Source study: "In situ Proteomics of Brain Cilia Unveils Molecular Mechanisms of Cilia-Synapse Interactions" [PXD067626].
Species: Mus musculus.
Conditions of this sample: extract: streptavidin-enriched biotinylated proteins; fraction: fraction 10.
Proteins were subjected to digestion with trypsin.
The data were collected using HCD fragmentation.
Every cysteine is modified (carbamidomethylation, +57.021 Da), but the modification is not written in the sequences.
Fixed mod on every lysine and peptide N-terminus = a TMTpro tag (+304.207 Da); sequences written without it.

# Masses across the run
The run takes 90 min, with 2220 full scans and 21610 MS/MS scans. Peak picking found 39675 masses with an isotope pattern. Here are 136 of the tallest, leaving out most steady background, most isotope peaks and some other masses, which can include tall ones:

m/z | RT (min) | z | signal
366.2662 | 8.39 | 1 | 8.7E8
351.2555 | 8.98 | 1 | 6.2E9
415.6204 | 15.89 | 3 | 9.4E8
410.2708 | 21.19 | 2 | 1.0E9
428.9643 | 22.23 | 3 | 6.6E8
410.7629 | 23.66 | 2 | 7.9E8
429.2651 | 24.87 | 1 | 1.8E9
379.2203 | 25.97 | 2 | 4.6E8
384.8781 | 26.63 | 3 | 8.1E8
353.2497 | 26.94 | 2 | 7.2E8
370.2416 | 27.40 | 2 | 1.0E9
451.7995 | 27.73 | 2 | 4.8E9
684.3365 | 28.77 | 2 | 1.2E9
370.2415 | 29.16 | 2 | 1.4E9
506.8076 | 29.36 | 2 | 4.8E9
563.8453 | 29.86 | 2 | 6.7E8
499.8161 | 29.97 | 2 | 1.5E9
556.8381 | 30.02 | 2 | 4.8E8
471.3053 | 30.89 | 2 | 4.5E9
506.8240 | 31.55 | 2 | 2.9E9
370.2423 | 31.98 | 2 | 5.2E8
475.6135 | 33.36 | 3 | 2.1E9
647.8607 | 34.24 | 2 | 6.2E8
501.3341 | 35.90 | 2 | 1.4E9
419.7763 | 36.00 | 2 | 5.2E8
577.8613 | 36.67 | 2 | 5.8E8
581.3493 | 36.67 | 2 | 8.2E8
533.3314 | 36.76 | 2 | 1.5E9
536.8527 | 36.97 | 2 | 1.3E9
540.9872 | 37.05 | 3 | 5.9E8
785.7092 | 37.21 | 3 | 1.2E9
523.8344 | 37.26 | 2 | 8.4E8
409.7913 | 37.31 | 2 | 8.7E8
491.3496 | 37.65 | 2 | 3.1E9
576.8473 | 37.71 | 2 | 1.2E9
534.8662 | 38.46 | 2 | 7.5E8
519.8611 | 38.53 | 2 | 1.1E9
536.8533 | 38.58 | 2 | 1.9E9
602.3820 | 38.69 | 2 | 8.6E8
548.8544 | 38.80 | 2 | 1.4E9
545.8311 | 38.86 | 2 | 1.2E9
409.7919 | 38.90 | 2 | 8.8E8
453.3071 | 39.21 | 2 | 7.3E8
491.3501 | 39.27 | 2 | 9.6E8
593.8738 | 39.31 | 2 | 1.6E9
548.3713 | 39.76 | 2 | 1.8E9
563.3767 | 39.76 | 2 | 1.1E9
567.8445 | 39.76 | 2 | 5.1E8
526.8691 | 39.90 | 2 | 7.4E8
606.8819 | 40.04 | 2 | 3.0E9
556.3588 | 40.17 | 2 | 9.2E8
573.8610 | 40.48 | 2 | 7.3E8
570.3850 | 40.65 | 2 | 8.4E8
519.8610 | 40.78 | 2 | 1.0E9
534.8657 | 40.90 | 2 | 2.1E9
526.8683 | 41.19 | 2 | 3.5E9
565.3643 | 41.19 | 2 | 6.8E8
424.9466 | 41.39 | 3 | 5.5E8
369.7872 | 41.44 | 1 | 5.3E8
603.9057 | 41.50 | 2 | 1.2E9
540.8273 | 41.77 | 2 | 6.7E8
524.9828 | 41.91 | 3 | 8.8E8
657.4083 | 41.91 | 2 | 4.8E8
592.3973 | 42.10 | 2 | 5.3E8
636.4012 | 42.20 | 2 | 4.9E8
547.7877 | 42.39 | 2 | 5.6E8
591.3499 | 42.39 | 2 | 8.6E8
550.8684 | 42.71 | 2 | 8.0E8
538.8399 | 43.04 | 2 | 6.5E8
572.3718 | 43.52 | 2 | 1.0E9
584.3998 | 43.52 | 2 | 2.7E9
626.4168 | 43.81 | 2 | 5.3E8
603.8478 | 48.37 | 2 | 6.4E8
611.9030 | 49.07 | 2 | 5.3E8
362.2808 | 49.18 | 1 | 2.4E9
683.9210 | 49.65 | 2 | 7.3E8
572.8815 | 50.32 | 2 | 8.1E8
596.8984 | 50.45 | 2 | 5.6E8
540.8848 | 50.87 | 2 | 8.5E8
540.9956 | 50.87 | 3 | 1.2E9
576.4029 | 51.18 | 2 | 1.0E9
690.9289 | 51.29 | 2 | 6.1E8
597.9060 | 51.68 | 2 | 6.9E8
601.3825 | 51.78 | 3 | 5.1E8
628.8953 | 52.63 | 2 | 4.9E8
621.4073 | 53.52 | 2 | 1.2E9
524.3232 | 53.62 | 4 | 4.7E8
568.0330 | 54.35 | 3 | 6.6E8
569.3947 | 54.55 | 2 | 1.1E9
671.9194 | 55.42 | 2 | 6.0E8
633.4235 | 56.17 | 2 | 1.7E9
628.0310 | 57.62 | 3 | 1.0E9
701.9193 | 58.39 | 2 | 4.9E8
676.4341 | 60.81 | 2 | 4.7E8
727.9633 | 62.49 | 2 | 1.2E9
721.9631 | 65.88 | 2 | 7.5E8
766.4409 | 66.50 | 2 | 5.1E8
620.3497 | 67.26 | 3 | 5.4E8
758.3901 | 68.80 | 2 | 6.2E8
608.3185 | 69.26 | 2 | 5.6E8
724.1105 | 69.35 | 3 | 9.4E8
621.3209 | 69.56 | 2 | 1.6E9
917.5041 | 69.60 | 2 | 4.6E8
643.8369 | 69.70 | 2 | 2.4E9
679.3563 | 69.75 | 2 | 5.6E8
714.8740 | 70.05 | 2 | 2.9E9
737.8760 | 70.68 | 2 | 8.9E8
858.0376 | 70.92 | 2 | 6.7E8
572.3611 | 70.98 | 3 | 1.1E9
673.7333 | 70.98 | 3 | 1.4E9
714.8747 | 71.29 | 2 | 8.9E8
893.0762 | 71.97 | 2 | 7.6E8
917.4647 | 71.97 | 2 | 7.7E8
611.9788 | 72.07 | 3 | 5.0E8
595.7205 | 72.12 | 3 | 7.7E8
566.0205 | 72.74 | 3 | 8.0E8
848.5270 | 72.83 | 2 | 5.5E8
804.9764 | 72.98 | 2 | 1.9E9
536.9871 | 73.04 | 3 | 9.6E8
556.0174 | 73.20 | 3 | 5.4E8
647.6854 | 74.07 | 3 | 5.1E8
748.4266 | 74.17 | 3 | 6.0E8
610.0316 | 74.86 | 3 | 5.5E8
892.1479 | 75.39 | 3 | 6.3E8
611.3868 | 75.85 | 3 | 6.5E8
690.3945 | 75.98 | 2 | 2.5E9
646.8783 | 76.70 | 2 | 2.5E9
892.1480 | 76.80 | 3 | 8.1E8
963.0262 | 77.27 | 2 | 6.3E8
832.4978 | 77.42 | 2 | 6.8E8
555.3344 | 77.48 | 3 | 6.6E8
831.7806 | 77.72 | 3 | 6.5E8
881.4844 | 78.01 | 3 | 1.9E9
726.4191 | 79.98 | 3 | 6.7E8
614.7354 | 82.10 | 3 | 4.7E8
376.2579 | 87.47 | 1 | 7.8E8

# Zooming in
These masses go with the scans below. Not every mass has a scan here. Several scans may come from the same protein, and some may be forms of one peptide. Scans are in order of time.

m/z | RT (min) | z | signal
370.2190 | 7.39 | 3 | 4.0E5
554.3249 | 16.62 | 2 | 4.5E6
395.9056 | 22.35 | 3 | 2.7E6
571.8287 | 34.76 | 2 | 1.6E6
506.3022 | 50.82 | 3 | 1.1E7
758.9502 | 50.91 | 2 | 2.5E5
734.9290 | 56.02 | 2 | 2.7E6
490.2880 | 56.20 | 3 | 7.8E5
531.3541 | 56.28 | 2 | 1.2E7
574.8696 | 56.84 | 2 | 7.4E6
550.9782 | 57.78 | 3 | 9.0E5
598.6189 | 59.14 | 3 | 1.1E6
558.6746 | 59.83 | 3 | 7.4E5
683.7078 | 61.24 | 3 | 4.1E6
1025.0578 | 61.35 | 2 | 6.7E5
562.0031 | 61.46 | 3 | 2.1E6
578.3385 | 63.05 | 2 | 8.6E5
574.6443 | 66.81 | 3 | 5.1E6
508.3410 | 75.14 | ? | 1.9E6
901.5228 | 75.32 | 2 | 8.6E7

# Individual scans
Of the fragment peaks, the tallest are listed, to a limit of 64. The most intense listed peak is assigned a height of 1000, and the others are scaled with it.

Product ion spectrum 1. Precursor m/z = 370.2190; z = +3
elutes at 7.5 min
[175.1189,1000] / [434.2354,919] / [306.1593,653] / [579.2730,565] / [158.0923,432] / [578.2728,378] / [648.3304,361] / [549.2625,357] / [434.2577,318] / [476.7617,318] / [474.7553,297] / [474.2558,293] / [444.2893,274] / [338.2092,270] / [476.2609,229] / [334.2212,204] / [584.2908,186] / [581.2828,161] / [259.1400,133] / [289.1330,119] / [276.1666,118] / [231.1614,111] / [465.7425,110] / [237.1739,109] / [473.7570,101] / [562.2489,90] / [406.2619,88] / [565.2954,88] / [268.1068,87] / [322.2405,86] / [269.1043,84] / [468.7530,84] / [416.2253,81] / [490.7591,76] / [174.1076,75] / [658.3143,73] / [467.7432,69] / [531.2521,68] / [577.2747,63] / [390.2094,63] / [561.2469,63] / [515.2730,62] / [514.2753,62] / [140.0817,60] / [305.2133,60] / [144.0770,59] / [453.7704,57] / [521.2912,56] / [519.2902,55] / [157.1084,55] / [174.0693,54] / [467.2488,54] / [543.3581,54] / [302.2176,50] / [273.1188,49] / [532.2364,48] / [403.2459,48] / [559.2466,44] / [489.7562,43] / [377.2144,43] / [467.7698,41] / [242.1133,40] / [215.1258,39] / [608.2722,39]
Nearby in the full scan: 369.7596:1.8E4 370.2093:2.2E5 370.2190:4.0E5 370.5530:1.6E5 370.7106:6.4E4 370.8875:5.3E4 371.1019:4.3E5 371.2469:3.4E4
Explained peaks: 175.1189 y1, 276.1666 y2, 377.2144 y3, 434.2354 y4, 549.2625 y5, 648.3304 y6, 231.1614 b1^2, 338.2092 b3^2, 467.7698 b6^2, 157.1084 y1-H2O, 158.0923 y1-NH3, 259.1400 y2-NH3, 416.2253 y4-H2O, 531.2521 y5-H2O, 532.2364 y5-NH3, 543.3581 b2-NH3, 305.2133 intact tag
Peptide: RVDGTTR (prob. 99%)

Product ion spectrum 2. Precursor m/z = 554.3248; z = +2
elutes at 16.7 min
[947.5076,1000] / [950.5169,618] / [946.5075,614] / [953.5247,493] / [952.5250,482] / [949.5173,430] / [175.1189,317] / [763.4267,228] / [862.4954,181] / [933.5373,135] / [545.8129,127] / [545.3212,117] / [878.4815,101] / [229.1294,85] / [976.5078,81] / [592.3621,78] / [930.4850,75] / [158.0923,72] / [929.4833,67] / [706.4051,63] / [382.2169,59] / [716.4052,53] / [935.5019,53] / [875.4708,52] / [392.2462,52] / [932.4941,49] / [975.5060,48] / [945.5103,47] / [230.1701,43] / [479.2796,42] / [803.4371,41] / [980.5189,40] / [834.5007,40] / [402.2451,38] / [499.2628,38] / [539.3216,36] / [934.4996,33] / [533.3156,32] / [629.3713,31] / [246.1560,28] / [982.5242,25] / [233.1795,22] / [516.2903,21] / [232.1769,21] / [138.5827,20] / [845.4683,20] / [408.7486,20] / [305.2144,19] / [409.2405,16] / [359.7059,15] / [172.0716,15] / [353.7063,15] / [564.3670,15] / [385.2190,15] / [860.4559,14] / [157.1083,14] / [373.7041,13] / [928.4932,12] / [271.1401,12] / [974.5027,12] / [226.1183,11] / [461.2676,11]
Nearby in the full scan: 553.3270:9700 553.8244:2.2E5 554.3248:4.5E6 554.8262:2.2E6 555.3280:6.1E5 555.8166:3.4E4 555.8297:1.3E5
Explained peaks: 175.1189 y1, 246.1560 y2, 402.2451 y4, 516.2903 y5, 629.3713 y6, 716.4052 y7, 392.2462 b1, 479.2796 b2, 592.3621 b3, 706.4051 b4, 763.4267 b5, 862.4954 b6, 933.5373 b7, 157.1083 y1-H2O, 158.0923 y1-NH3, 229.1294 y2-NH3, 385.2190 y4-NH3, 499.2628 y5-NH3, 461.2676 b2-H2O, 845.4683 b6-NH3, 564.3670 a3, 834.5007 a6, 545.3212 precursor-H2O^2, 545.8129 precursor-NH3^2, 271.1401 internal-NGV, 305.2144 intact tag
Peptide: SSINGVAR (prob. 99%)

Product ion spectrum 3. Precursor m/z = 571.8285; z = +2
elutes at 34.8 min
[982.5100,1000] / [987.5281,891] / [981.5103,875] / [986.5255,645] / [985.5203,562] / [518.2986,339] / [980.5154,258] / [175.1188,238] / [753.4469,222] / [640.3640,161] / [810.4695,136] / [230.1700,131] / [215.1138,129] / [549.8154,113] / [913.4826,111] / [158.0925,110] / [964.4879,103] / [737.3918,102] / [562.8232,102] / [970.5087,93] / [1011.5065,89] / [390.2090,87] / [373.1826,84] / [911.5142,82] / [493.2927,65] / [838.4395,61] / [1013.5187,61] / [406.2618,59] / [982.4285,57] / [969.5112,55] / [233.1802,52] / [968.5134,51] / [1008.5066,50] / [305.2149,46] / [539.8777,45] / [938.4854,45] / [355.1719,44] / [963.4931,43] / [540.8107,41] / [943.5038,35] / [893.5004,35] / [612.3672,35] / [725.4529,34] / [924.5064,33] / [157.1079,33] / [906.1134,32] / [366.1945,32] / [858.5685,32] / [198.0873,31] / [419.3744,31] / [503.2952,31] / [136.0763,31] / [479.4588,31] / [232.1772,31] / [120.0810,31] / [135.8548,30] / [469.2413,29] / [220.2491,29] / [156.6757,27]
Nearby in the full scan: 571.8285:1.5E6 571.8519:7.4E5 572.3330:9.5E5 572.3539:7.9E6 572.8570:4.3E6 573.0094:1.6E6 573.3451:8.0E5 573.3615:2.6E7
Explained peaks: 175.1188 y1, 390.2090 y4, 503.2952 y5, 737.3918 y7, 406.2618 b1, 493.2927 b2, 640.3640 b3, 753.4469 b4, 810.4695 b5, 911.5142 b6, 157.1079 y1-H2O, 158.0925 y1-NH3, 215.1138 y2-NH3, 373.1826 y4-NH3, 893.5004 b6-H2O, 612.3672 a3, 725.4529 a4, 562.8232 precursor-H2O^2, 120.0810 immonium F, 305.2149 intact tag
Peptide: TSFLGTGR (prob. 99%)

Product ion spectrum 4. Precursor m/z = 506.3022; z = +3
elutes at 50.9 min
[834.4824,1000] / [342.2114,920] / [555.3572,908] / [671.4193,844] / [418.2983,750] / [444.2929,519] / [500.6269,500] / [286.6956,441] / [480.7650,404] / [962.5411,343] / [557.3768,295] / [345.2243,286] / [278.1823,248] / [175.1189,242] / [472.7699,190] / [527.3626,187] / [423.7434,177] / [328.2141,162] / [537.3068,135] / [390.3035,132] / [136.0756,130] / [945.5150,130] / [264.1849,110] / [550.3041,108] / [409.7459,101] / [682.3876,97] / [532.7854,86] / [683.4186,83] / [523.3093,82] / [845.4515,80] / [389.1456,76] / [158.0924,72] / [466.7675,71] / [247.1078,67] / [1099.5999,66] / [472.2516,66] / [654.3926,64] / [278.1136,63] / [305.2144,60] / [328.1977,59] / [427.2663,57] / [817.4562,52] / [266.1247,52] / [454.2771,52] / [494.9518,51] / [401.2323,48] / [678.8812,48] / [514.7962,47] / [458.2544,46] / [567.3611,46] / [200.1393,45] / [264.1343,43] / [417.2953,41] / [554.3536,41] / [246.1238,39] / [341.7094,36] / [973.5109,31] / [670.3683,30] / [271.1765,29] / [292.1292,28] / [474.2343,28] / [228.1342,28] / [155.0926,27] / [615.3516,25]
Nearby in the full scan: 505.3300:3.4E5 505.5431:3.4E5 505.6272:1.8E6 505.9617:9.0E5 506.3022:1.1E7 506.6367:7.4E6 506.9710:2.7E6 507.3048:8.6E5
Explained peaks: 175.1189 y1, 345.2243 y3, 444.2929 y4, 557.3768 y5, 671.4193 y6, 834.4824 y7, 962.5411 y8, 1099.5999 y9, 550.3041 y9^2, 418.2983 b1, 555.3572 b2, 278.1823 b2^2, 683.4186 b3, 342.2114 b3^2, 423.7434 b4^2, 480.7650 b5^2, 537.3068 b6^2, 615.3516 b8^2, 158.0924 y1-NH3, 271.1765 y2-NH3, 328.1977 y3-NH3, 427.2663 y4-NH3, 654.3926 y6-NH3, 817.4562 y7-NH3, 945.5150 y8-NH3, 472.2516 b5-NH3^2, 390.3035 a1, 527.3626 a2, 500.6269 precursor-NH3^3, 200.1393 internal-NI-CO, 228.1342 internal-NI, 264.1343 internal-QY-CO, 266.1247 internal-HQ, 278.1136 internal-YN, 292.1292 internal-QY, 136.0756 immonium Y, 305.2144 intact tag
Peptide: LHQYNIVGLR (prob. 99%)

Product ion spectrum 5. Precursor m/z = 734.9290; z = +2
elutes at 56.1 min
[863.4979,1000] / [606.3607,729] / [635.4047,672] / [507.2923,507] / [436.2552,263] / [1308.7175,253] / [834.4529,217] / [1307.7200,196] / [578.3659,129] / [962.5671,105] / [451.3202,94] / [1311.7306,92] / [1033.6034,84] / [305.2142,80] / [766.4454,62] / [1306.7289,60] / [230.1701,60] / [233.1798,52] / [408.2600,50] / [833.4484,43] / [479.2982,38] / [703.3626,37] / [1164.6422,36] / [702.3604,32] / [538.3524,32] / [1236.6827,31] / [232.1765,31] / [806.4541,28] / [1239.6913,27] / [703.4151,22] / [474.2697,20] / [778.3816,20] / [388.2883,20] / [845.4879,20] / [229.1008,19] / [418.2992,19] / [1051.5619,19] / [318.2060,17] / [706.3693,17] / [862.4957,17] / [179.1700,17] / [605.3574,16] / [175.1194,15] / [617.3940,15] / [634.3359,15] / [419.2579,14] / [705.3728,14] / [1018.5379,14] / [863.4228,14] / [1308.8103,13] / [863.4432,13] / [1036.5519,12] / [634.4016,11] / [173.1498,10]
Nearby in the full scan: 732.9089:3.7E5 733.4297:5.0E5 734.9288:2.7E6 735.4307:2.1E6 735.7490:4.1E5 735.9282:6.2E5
Explained peaks: 451.3202 y1, 538.3524 y2, 635.4047 y3, 766.4454 y4, 863.4979 y5, 962.5671 y6, 1033.6034 y7, 436.2552 b1, 507.2923 b2, 606.3607 b3, 703.4151 b4, 834.4529 b5, 1018.5379 b7, 617.3940 y3-H2O, 845.4879 y5-H2O, 408.2600 a1, 479.2982 a2, 578.3659 a3, 806.4541 a5, 229.1008 internal-PM, 305.2142 intact tag
Peptide: MAVPMPSK (prob. 99%)

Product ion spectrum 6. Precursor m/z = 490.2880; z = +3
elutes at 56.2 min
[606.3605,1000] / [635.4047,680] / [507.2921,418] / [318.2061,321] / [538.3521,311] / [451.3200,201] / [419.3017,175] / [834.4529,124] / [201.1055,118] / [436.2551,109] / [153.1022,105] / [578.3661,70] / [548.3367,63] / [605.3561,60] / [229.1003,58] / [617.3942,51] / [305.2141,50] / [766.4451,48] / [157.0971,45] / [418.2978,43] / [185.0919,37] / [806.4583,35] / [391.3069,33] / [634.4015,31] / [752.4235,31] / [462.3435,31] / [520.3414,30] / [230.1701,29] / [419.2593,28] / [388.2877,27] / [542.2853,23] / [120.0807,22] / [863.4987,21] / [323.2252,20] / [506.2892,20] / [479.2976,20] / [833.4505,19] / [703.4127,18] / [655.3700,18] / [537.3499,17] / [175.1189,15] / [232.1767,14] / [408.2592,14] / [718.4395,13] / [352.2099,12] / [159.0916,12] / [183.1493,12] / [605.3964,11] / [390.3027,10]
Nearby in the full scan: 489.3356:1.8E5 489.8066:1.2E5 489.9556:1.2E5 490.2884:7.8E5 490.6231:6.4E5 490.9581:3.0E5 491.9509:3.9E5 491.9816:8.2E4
The same neutral mass as scan 5, in a different charge state and at about the same time. The peaks in common include that scan's b3, b4, b5, y1, y2, y3, y4 and y5.
Explained peaks: 451.3200 y1, 538.3521 y2, 635.4047 y3, 318.2061 y3^2, 766.4451 y4, 863.4987 y5, 436.2551 b1, 507.2921 b2, 606.3605 b3, 703.4127 b4, 834.4529 b5, 520.3414 y2-H2O, 617.3942 y3-H2O, 408.2592 a1, 479.2976 a2, 578.3661 a3, 806.4583 a5, 157.0971 internal-PS-CO, 185.0919 internal-PS, 201.1055 internal-PM-CO, 229.1003 internal-PM, 305.2141 intact tag
Peptide: MAVPMPSK (prob. 99%)

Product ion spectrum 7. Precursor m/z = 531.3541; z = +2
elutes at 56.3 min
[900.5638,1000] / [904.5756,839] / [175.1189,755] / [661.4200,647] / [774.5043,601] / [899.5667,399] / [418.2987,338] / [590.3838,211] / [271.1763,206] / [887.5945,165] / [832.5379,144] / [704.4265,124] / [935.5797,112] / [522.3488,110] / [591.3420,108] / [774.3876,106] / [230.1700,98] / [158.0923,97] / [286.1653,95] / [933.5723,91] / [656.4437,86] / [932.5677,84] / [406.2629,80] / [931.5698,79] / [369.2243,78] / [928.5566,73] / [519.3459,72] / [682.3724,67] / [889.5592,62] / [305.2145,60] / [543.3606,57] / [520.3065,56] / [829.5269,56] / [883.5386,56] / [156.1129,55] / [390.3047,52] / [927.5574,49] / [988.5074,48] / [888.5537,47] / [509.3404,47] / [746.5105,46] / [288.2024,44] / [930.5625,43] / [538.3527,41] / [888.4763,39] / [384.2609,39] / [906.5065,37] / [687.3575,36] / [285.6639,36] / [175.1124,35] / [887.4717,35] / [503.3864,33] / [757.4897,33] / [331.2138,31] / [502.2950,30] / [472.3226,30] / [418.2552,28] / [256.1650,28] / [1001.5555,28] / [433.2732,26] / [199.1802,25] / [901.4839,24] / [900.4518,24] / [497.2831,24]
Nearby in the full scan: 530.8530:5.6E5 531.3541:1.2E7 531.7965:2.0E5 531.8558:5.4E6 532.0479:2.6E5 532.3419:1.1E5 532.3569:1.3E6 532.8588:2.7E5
Explained peaks: 175.1189 y1, 288.2024 y2, 472.3226 y4, 543.3606 y5, 656.4437 y6, 406.2629 b1, 519.3459 b2, 590.3838 b3, 661.4200 b4, 774.5043 b5, 887.5945 b6, 158.0923 y1-NH3, 271.1763 y2-NH3, 384.2609 y3-NH3, 746.5105 a5, 522.3488 precursor-H2O^2, 256.1650 internal-LAA, 305.2145 intact tag
Peptide: TLAAIIR (prob. 99%)

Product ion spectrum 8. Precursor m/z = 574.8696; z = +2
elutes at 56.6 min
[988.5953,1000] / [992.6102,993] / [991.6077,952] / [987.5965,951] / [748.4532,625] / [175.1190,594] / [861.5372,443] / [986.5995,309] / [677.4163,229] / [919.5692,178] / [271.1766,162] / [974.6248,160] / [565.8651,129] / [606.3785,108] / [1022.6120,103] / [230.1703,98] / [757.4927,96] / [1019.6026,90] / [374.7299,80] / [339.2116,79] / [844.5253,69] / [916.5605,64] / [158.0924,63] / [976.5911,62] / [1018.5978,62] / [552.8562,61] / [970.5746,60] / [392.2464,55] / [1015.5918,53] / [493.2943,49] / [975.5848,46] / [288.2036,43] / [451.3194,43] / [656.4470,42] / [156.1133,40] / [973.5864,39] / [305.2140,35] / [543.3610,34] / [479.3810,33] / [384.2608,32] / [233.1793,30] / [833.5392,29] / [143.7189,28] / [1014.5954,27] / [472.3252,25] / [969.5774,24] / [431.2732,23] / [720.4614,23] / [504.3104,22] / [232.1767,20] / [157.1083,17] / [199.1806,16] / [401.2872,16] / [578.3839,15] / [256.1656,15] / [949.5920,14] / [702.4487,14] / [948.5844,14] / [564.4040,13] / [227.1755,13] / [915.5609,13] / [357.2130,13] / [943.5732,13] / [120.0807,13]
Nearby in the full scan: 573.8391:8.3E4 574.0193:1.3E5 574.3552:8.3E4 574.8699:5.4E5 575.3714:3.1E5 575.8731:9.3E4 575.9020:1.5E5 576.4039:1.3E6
Against scan 7, this peptide measures about 87.03 Da heavier. Recurring here: scan 7's y1, y2, y4, y5 and y6. Shifted by that mass: that scan's b1 to 493.2943 (b2 here), b2 to 606.3785 (b3 here), b3 to 677.4163 (b4 here), b4 to 748.4532 (b5 here), b5 to 861.5372 (b6 here).
Explained peaks: 175.1190 y1, 288.2036 y2, 401.2872 y3, 472.3252 y4, 543.3610 y5, 656.4470 y6, 757.4927 y7, 392.2464 b1, 493.2943 b2, 606.3785 b3, 677.4163 b4, 748.4532 b5, 861.5372 b6, 974.6248 b7, 157.1083 y1-H2O, 158.0924 y1-NH3, 271.1766 y2-NH3, 384.2608 y3-NH3, 578.3839 a3, 720.4614 a5, 833.5392 a6, 565.8651 precursor-H2O^2, 256.1656 internal-LAA, 357.2130 internal-TLAA, 305.2140 intact tag
Peptide: STLAAIIR (prob. 99%)

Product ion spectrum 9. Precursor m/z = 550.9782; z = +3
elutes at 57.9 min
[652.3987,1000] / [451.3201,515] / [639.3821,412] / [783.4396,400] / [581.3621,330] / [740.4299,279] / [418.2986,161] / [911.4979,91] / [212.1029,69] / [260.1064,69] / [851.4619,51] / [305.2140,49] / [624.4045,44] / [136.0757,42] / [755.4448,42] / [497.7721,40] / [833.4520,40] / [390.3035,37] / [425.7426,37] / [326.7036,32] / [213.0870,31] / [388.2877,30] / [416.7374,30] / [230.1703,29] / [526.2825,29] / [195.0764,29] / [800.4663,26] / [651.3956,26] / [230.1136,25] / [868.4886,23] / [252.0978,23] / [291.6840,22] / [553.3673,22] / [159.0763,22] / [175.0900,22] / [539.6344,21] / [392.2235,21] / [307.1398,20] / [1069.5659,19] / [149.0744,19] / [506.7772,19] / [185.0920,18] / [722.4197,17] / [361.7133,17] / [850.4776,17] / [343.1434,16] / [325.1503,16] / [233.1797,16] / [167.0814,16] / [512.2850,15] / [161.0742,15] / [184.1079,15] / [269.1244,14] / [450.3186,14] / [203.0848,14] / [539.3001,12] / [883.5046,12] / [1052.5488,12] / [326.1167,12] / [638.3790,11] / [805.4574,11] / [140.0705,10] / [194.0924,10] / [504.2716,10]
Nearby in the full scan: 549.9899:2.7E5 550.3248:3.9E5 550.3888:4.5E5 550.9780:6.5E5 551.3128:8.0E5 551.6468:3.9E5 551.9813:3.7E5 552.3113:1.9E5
Explained peaks: 451.3201 y1, 291.6840 y2^2, 639.3821 y3, 740.4299 y4, 868.4886 y5, 418.2986 b1, 581.3621 b2, 652.3987 b3, 783.4396 b4, 911.4979 b5, 1069.5659 b7, 722.4197 y4-H2O, 361.7133 y4-H2O^2, 850.4776 y5-H2O, 851.4619 y5-NH3, 425.7426 y5-H2O^2, 1052.5488 b7-NH3, 390.3035 a1, 553.3673 a2, 624.4045 a3, 755.4448 a4, 883.5046 a5, 159.0763 internal-TG, 175.0900 internal-AM-CO, 203.0848 internal-AM, 212.1029 internal-QT-H2O, 230.1136 internal-QT, 260.1064 internal-MQ, 136.0757 immonium Y, 305.2140 intact tag
Peptide: LYAMQTGMK (prob. 99%)

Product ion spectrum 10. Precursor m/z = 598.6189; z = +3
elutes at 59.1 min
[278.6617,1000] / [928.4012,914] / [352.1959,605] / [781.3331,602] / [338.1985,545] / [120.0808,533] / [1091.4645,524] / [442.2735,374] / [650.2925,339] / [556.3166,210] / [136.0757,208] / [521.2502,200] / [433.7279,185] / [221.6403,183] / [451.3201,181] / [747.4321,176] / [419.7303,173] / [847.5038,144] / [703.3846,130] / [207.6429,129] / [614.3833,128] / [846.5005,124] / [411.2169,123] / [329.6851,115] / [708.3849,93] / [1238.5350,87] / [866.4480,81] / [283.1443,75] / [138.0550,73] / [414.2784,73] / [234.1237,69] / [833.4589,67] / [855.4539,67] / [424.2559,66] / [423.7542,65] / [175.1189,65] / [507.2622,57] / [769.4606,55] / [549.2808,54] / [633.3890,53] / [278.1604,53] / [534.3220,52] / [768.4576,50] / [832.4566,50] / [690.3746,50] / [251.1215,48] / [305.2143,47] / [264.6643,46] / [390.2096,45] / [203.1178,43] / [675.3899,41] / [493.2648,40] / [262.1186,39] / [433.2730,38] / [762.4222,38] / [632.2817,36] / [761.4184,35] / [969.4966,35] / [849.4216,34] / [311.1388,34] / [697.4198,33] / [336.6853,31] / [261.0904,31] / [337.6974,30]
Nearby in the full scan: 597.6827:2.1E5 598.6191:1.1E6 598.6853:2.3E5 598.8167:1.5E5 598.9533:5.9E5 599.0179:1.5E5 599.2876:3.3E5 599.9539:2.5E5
Explained peaks: 175.1189 y1, 390.2096 y3, 521.2502 y4, 650.2925 y5, 781.3331 y6, 928.4012 y7, 1091.4645 y8, 1238.5350 y9, 442.2735 b1, 221.6403 b1^2, 556.3166 b2, 278.6617 b2^2, 703.3846 b3, 352.1959 b3^2, 866.4480 b4, 433.7279 b4^2, 507.2622 b5^2, 632.2817 y5-H2O, 849.4216 b4-NH3, 414.2784 a1, 675.3899 a3, 234.1237 internal-NF-CO, 261.0904 internal-ME, 262.1186 internal-NF, 283.1443 internal-FY-CO, 311.1388 internal-FY, 120.0808 immonium F, 136.0757 immonium Y, 305.2143 intact tag
Peptide: HNFYFMEMNTR (prob. 99%)

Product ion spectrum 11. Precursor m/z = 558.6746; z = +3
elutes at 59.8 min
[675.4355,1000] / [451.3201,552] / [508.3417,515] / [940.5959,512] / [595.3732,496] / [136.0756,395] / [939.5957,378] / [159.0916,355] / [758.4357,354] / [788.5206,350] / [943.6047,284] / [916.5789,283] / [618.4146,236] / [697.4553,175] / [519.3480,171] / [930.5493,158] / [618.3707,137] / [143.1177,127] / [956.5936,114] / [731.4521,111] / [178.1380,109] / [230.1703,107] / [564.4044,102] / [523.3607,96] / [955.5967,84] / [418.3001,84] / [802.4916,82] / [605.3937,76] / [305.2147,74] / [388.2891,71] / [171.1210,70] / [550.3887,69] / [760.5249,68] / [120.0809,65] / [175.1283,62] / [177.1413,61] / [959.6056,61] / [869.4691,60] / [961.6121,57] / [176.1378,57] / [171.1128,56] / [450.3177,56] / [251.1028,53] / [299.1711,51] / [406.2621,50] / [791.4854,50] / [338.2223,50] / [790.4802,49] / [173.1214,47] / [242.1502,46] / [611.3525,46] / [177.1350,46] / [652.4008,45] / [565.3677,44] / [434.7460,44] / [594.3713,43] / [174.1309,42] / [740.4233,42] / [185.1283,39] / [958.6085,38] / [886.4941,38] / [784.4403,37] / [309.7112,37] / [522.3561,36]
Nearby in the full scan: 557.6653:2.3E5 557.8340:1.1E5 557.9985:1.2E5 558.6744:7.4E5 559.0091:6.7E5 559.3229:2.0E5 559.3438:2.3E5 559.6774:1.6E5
Explained peaks: 451.3201 y1, 508.3417 y2, 595.3732 y3, 758.4357 y4, 886.4941 y5, 406.2621 b1, 519.3480 b2, 618.4146 b3, 675.4355 b4, 788.5206 b5, 916.5789 b6, 740.4233 y4-H2O, 869.4691 y5-NH3, 434.7460 y5-H2O^2, 760.5249 a5, 143.1177 internal-GL-CO, 171.1128 internal-GL, 242.1502 internal-LQ, 251.1028 internal-YS, 299.1711 internal-GLQ, 136.0756 immonium Y, 305.2147 intact tag
Peptide: TLVGLQYSGK (prob. 99%)

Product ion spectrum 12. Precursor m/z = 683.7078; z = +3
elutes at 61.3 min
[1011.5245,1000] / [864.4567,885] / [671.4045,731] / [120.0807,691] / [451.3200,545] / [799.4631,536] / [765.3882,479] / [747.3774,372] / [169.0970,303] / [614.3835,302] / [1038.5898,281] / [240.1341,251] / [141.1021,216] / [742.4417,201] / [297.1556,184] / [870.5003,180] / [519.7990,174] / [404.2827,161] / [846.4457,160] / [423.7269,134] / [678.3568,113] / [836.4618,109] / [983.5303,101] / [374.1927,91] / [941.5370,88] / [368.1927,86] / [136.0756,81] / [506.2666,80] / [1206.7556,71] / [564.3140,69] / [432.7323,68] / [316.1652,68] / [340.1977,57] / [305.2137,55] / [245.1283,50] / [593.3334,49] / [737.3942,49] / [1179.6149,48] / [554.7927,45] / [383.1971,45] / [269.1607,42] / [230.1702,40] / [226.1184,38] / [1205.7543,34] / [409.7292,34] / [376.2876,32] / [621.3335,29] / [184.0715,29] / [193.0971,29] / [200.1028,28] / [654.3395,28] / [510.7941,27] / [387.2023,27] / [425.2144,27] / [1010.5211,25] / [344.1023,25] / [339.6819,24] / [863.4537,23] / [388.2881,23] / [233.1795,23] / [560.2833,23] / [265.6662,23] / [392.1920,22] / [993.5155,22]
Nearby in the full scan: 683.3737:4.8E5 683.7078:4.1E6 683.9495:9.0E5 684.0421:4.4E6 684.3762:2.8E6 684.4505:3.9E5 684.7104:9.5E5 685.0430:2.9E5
Explained peaks: 451.3200 y1, 614.3835 y2, 671.4045 y3, 742.4417 y4, 799.4631 y5, 870.5003 y6, 941.5370 y7, 1038.5898 y8, 519.7990 y8^2, 593.3334 y9^2, 404.2827 b1, 564.3140 b2, 621.3335 b3, 678.3568 b4, 765.3882 b5, 864.4567 b6, 1011.5245 b7, 1179.6149 b9, 747.3774 b5-H2O, 846.4457 b6-H2O, 993.5155 b7-H2O, 376.2876 a1, 737.3942 a5, 836.4618 a6, 983.5303 a7, 141.1021 internal-PA-CO, 169.0970 internal-PA, 200.1028 internal-AAG, 240.1341 internal-PAA, 245.1283 internal-FP, 297.1556 internal-PAAG, 316.1652 internal-FPA, 368.1927 internal-PAAGA, 387.2023 internal-FPAA, 425.2144 internal-PAAGAG, 120.0807 immonium F, 136.0756 immonium Y, 305.2137 intact tag
Peptide: VCGGSVFPAAGAGYK (prob. 99%)

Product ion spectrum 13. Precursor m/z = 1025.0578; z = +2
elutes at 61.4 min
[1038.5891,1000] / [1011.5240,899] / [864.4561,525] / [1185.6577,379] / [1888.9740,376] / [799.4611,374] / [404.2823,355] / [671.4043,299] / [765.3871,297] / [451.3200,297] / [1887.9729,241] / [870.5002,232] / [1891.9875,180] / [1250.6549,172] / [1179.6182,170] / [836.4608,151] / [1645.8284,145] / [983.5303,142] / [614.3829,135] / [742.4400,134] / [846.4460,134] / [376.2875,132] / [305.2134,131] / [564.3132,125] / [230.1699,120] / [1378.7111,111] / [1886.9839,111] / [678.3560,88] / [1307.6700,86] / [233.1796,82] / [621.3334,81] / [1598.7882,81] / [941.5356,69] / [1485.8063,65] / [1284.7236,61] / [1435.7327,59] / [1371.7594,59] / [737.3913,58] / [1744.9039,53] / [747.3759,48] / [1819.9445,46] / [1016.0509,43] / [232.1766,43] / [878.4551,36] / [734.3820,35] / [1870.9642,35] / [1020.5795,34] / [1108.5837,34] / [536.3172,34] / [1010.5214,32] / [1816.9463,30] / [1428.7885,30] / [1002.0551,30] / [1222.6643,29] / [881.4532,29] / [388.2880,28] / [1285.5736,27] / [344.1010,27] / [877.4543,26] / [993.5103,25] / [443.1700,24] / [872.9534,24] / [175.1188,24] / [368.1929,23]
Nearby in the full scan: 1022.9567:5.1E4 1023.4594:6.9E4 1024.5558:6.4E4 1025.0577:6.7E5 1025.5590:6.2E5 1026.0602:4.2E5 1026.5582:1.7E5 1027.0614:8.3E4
Same neutral mass as scan 12, at another charge and at about the same time. The peaks in common include that scan's y1, y2, y3, y4, y5, y6, y7 and y8.
Explained peaks: 451.3200 y1, 614.3829 y2, 671.4043 y3, 742.4400 y4, 799.4611 y5, 870.5002 y6, 941.5356 y7, 1038.5891 y8, 1185.6577 y9, 1284.7236 y10, 1371.7594 y11, 1428.7885 y12, 1485.8063 y13, 1645.8284 y14, 404.2823 b1, 564.3132 b2, 621.3334 b3, 678.3560 b4, 765.3871 b5, 864.4561 b6, 1011.5240 b7, 1108.5837 b8, 1179.6182 b9, 1250.6549 b10, 1307.6700 b11, 1378.7111 b12, 1435.7327 b13, 1598.7882 b14, 747.3759 b5-H2O, 846.4460 b6-H2O, 993.5103 b7-H2O, 376.2875 a1, 536.3172 a2, 737.3913 a5, 836.4608 a6, 983.5303 a7, 1222.6643 a10, 1016.0509 precursor-H2O^2, 368.1929 internal-PAAGA, 305.2134 intact tag
Peptide: VCGGSVFPAAGAGYK (prob. 99%)

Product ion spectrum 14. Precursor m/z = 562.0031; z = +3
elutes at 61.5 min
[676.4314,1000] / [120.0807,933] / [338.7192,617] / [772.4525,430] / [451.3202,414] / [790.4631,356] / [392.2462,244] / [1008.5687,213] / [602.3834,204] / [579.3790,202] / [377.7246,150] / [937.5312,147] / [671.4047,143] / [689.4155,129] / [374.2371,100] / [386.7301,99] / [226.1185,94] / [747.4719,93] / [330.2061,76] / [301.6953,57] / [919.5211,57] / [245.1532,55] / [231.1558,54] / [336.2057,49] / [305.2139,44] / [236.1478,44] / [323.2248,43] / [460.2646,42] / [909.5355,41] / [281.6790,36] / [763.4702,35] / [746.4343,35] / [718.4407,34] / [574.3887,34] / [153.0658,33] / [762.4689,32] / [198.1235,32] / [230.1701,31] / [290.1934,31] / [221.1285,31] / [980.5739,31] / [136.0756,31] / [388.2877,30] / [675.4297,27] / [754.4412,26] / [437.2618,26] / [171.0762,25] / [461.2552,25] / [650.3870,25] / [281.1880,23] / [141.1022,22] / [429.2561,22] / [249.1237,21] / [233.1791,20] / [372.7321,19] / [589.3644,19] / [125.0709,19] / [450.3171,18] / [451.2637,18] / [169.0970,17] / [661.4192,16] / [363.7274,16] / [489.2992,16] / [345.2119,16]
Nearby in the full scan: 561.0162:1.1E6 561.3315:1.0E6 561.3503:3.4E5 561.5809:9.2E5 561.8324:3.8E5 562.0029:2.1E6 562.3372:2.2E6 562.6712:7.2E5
Explained peaks: 451.3202 y1, 579.3790 y2, 290.1934 y2^2, 676.4314 y3, 338.7192 y3^2, 747.4719 y4, 374.2371 y4^2, 392.2462 b1, 489.2992 b2, 602.3834 b3, 689.4155 b4, 790.4631 b5, 937.5312 b6, 1008.5687 b7, 281.6790 y2-NH3^2, 330.2061 y3-NH3^2, 671.4047 b4-H2O, 772.4525 b5-H2O, 919.5211 b6-H2O, 574.3887 a3, 661.4192 a4, 762.4689 a5, 909.5355 a6, 980.5739 a7, 141.1022 internal-AP-CO, 169.0970 internal-AP, 198.1235 internal-PQ-CO, 221.1285 internal-TF-CO, 226.1185 internal-PQ, 249.1237 internal-TF, 120.0807 immonium F, 305.2139 intact tag
Peptide: SPLSTFAPQK (prob. 99%)

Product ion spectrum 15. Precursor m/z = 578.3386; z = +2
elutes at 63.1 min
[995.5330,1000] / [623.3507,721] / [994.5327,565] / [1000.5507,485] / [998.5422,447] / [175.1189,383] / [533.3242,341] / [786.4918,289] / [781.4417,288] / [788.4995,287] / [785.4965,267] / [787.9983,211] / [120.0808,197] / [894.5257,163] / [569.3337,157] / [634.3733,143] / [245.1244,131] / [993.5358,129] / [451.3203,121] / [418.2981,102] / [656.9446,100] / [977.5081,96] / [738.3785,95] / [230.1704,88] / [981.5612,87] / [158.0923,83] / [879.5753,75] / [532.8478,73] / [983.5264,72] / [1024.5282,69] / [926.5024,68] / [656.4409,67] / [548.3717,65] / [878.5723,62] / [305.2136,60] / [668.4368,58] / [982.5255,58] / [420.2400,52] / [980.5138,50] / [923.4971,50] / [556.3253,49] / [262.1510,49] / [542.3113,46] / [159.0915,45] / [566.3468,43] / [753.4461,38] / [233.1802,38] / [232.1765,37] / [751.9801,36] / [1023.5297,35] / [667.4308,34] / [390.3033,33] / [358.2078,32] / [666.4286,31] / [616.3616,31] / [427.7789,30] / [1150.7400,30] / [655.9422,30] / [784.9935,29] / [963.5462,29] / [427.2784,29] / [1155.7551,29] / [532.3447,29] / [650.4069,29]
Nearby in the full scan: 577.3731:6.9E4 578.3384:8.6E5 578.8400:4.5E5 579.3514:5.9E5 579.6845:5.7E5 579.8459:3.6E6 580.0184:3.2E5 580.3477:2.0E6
Explained peaks: 175.1189 y1, 262.1510 y2, 623.3507 y5, 738.3785 y6, 418.2981 b1, 533.3242 b2, 634.3733 b3, 781.4417 b4, 894.5257 b5, 981.5612 b6, 158.0923 y1-NH3, 245.1244 y2-NH3, 358.2078 y3-NH3, 616.3616 b3-H2O, 963.5462 b6-H2O, 390.3033 a1, 753.4461 a4, 569.3337 precursor-H2O^2, 120.0808 immonium F, 305.2136 intact tag
Peptide: LDTFLSR (prob. 98%)

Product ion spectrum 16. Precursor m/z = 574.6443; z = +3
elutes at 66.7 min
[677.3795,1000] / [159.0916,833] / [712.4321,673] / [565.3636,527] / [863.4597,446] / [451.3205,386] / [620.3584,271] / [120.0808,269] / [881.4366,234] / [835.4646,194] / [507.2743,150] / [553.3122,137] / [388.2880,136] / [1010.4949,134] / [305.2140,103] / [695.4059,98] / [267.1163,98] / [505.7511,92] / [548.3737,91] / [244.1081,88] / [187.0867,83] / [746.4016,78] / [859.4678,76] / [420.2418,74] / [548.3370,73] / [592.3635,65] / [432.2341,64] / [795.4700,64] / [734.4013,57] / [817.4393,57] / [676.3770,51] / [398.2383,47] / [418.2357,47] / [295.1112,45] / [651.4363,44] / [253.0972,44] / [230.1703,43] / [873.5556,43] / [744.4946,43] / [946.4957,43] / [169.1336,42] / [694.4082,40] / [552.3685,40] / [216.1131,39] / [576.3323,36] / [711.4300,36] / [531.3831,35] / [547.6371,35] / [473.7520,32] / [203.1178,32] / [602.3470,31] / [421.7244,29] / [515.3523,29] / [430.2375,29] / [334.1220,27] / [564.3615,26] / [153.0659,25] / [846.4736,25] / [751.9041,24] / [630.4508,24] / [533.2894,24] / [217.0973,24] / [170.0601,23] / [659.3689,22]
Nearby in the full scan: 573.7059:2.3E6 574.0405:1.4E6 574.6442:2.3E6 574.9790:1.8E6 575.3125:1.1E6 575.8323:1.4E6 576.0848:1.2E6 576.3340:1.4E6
Explained peaks: 451.3205 y1, 565.3636 y2, 712.4321 y3, 859.4678 y4, 430.2375 y4^2, 420.2418 b1, 507.2743 b2, 620.3584 b3, 677.3795 b4, 863.4597 b5, 1010.4949 b6, 548.3370 y2-NH3, 695.4059 y3-NH3, 795.4700 y4-CH4SO, 398.2383 y4-CH4SO^2, 421.7244 y4-NH3^2, 602.3470 b3-H2O, 659.3689 b4-H2O, 946.4957 b6-CH4SO, 592.3635 a3, 835.4646 a5, 553.3122 precursor-CH4SO^3, 216.1131 internal-GW-CO, 244.1081 internal-GW, 267.1163 internal-M[Oxidation]F-CO, 295.1112 internal-M[Oxidation]F, 334.1220 internal-WM[Oxidation], 120.0808 immonium F, 159.0916 immonium W, 305.2140 intact tag
Peptide: DSLGWM[Oxidation]FNK (prob. 99%)

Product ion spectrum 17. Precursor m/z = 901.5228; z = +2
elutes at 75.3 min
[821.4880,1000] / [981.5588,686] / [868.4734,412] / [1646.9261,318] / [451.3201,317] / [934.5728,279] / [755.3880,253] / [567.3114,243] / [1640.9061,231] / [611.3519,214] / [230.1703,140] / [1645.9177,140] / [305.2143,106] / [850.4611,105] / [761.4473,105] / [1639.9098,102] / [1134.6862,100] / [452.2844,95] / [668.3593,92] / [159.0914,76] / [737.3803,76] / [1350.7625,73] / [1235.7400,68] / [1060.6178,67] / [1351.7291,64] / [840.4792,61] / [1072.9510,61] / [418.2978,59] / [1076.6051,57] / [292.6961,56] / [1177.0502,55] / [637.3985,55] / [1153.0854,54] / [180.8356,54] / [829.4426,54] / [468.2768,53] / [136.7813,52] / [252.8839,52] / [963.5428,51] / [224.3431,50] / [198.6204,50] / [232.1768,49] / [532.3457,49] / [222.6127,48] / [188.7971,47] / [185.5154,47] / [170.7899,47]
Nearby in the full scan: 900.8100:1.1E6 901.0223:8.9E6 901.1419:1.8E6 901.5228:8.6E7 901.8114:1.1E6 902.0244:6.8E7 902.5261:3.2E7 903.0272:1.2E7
Explained peaks: 451.3201 y1, 611.3519 y2, 821.4880 y4, 934.5728 y5, 1134.6862 y7, 1235.7400 y8, 1350.7625 y9, 452.2844 b1, 567.3114 b2, 668.3593 b3, 755.3880 b4, 868.4734 b5, 981.5588 b6, 1351.7291 b9, 737.3803 b4-H2O, 850.4611 b5-H2O, 963.5428 b6-H2O, 840.4792 a5, 305.2143 intact tag
Peptide: FDTSILPICK (prob. 99%)

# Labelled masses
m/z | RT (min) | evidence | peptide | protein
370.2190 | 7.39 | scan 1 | RVDGTTR | Wasf3
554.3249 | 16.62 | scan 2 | SSINGVAR | Mccc1
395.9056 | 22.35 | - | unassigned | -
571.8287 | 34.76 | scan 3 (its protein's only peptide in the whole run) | TSFLGTGR | Tenm2 (rests on one peptide)
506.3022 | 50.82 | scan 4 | LHQYNIVGLR | Mccc1
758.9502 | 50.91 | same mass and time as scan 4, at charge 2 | LHQYNIVGLR | Mccc1
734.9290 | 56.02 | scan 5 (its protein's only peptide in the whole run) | MAVPMPSK | Dip2c (rests on one peptide)
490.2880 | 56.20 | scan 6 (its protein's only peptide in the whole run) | MAVPMPSK | Dip2c (rests on one peptide)
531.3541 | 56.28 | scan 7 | TLAAIIR | Wasf3
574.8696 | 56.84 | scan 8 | STLAAIIR | Wasf3
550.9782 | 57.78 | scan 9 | LYAMQTGMK | Vta1
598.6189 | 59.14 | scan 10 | HNFYFMEMNTR | Mccc1
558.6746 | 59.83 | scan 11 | TLVGLQYSGK | Arl8a (or a close relative)
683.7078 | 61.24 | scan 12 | VCGGSVFPAAGAGYK | Inpp1
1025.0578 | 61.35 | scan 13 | VCGGSVFPAAGAGYK | Inpp1
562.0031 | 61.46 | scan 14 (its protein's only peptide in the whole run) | SPLSTFAPQK | Pcdh9 (rests on one peptide)
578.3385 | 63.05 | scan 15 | LDTFLSR | Inpp1
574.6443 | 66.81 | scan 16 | DSLGWM[Oxidation]FNK | Spock1
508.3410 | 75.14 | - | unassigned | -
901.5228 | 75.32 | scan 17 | FDTSILPICK | Spock1 (or a close relative)

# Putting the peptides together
- Scans 1, 7 and 8: 3 peptides of Actin-binding protein WASF3 (Wasf3, Q8VHI6). These scans cover residues 32-39 and 184-190 of its 501 residues.
- Scans 2, 4 and 10: 3 peptides of Methylcrotonoyl-CoA carboxylase subunit alpha, mitochondrial (Mccc1, Q99MR8). These scans cover residues 325-335, 451-460 and 596-603 of its 717 residues.
- Scans 12, 13 and 15: 2 peptides of Inositol polyphosphate 1-phosphatase (Inpp1, P49442). These scans cover residues 276-290 and 378-384 of its 396 residues.
- Scans 16 and 17: 2 peptides of Testican-1 (Spock1, Q62288). These scans cover residues 240-258 of its 442 residues. 1 of the peptides could also come from a close relative.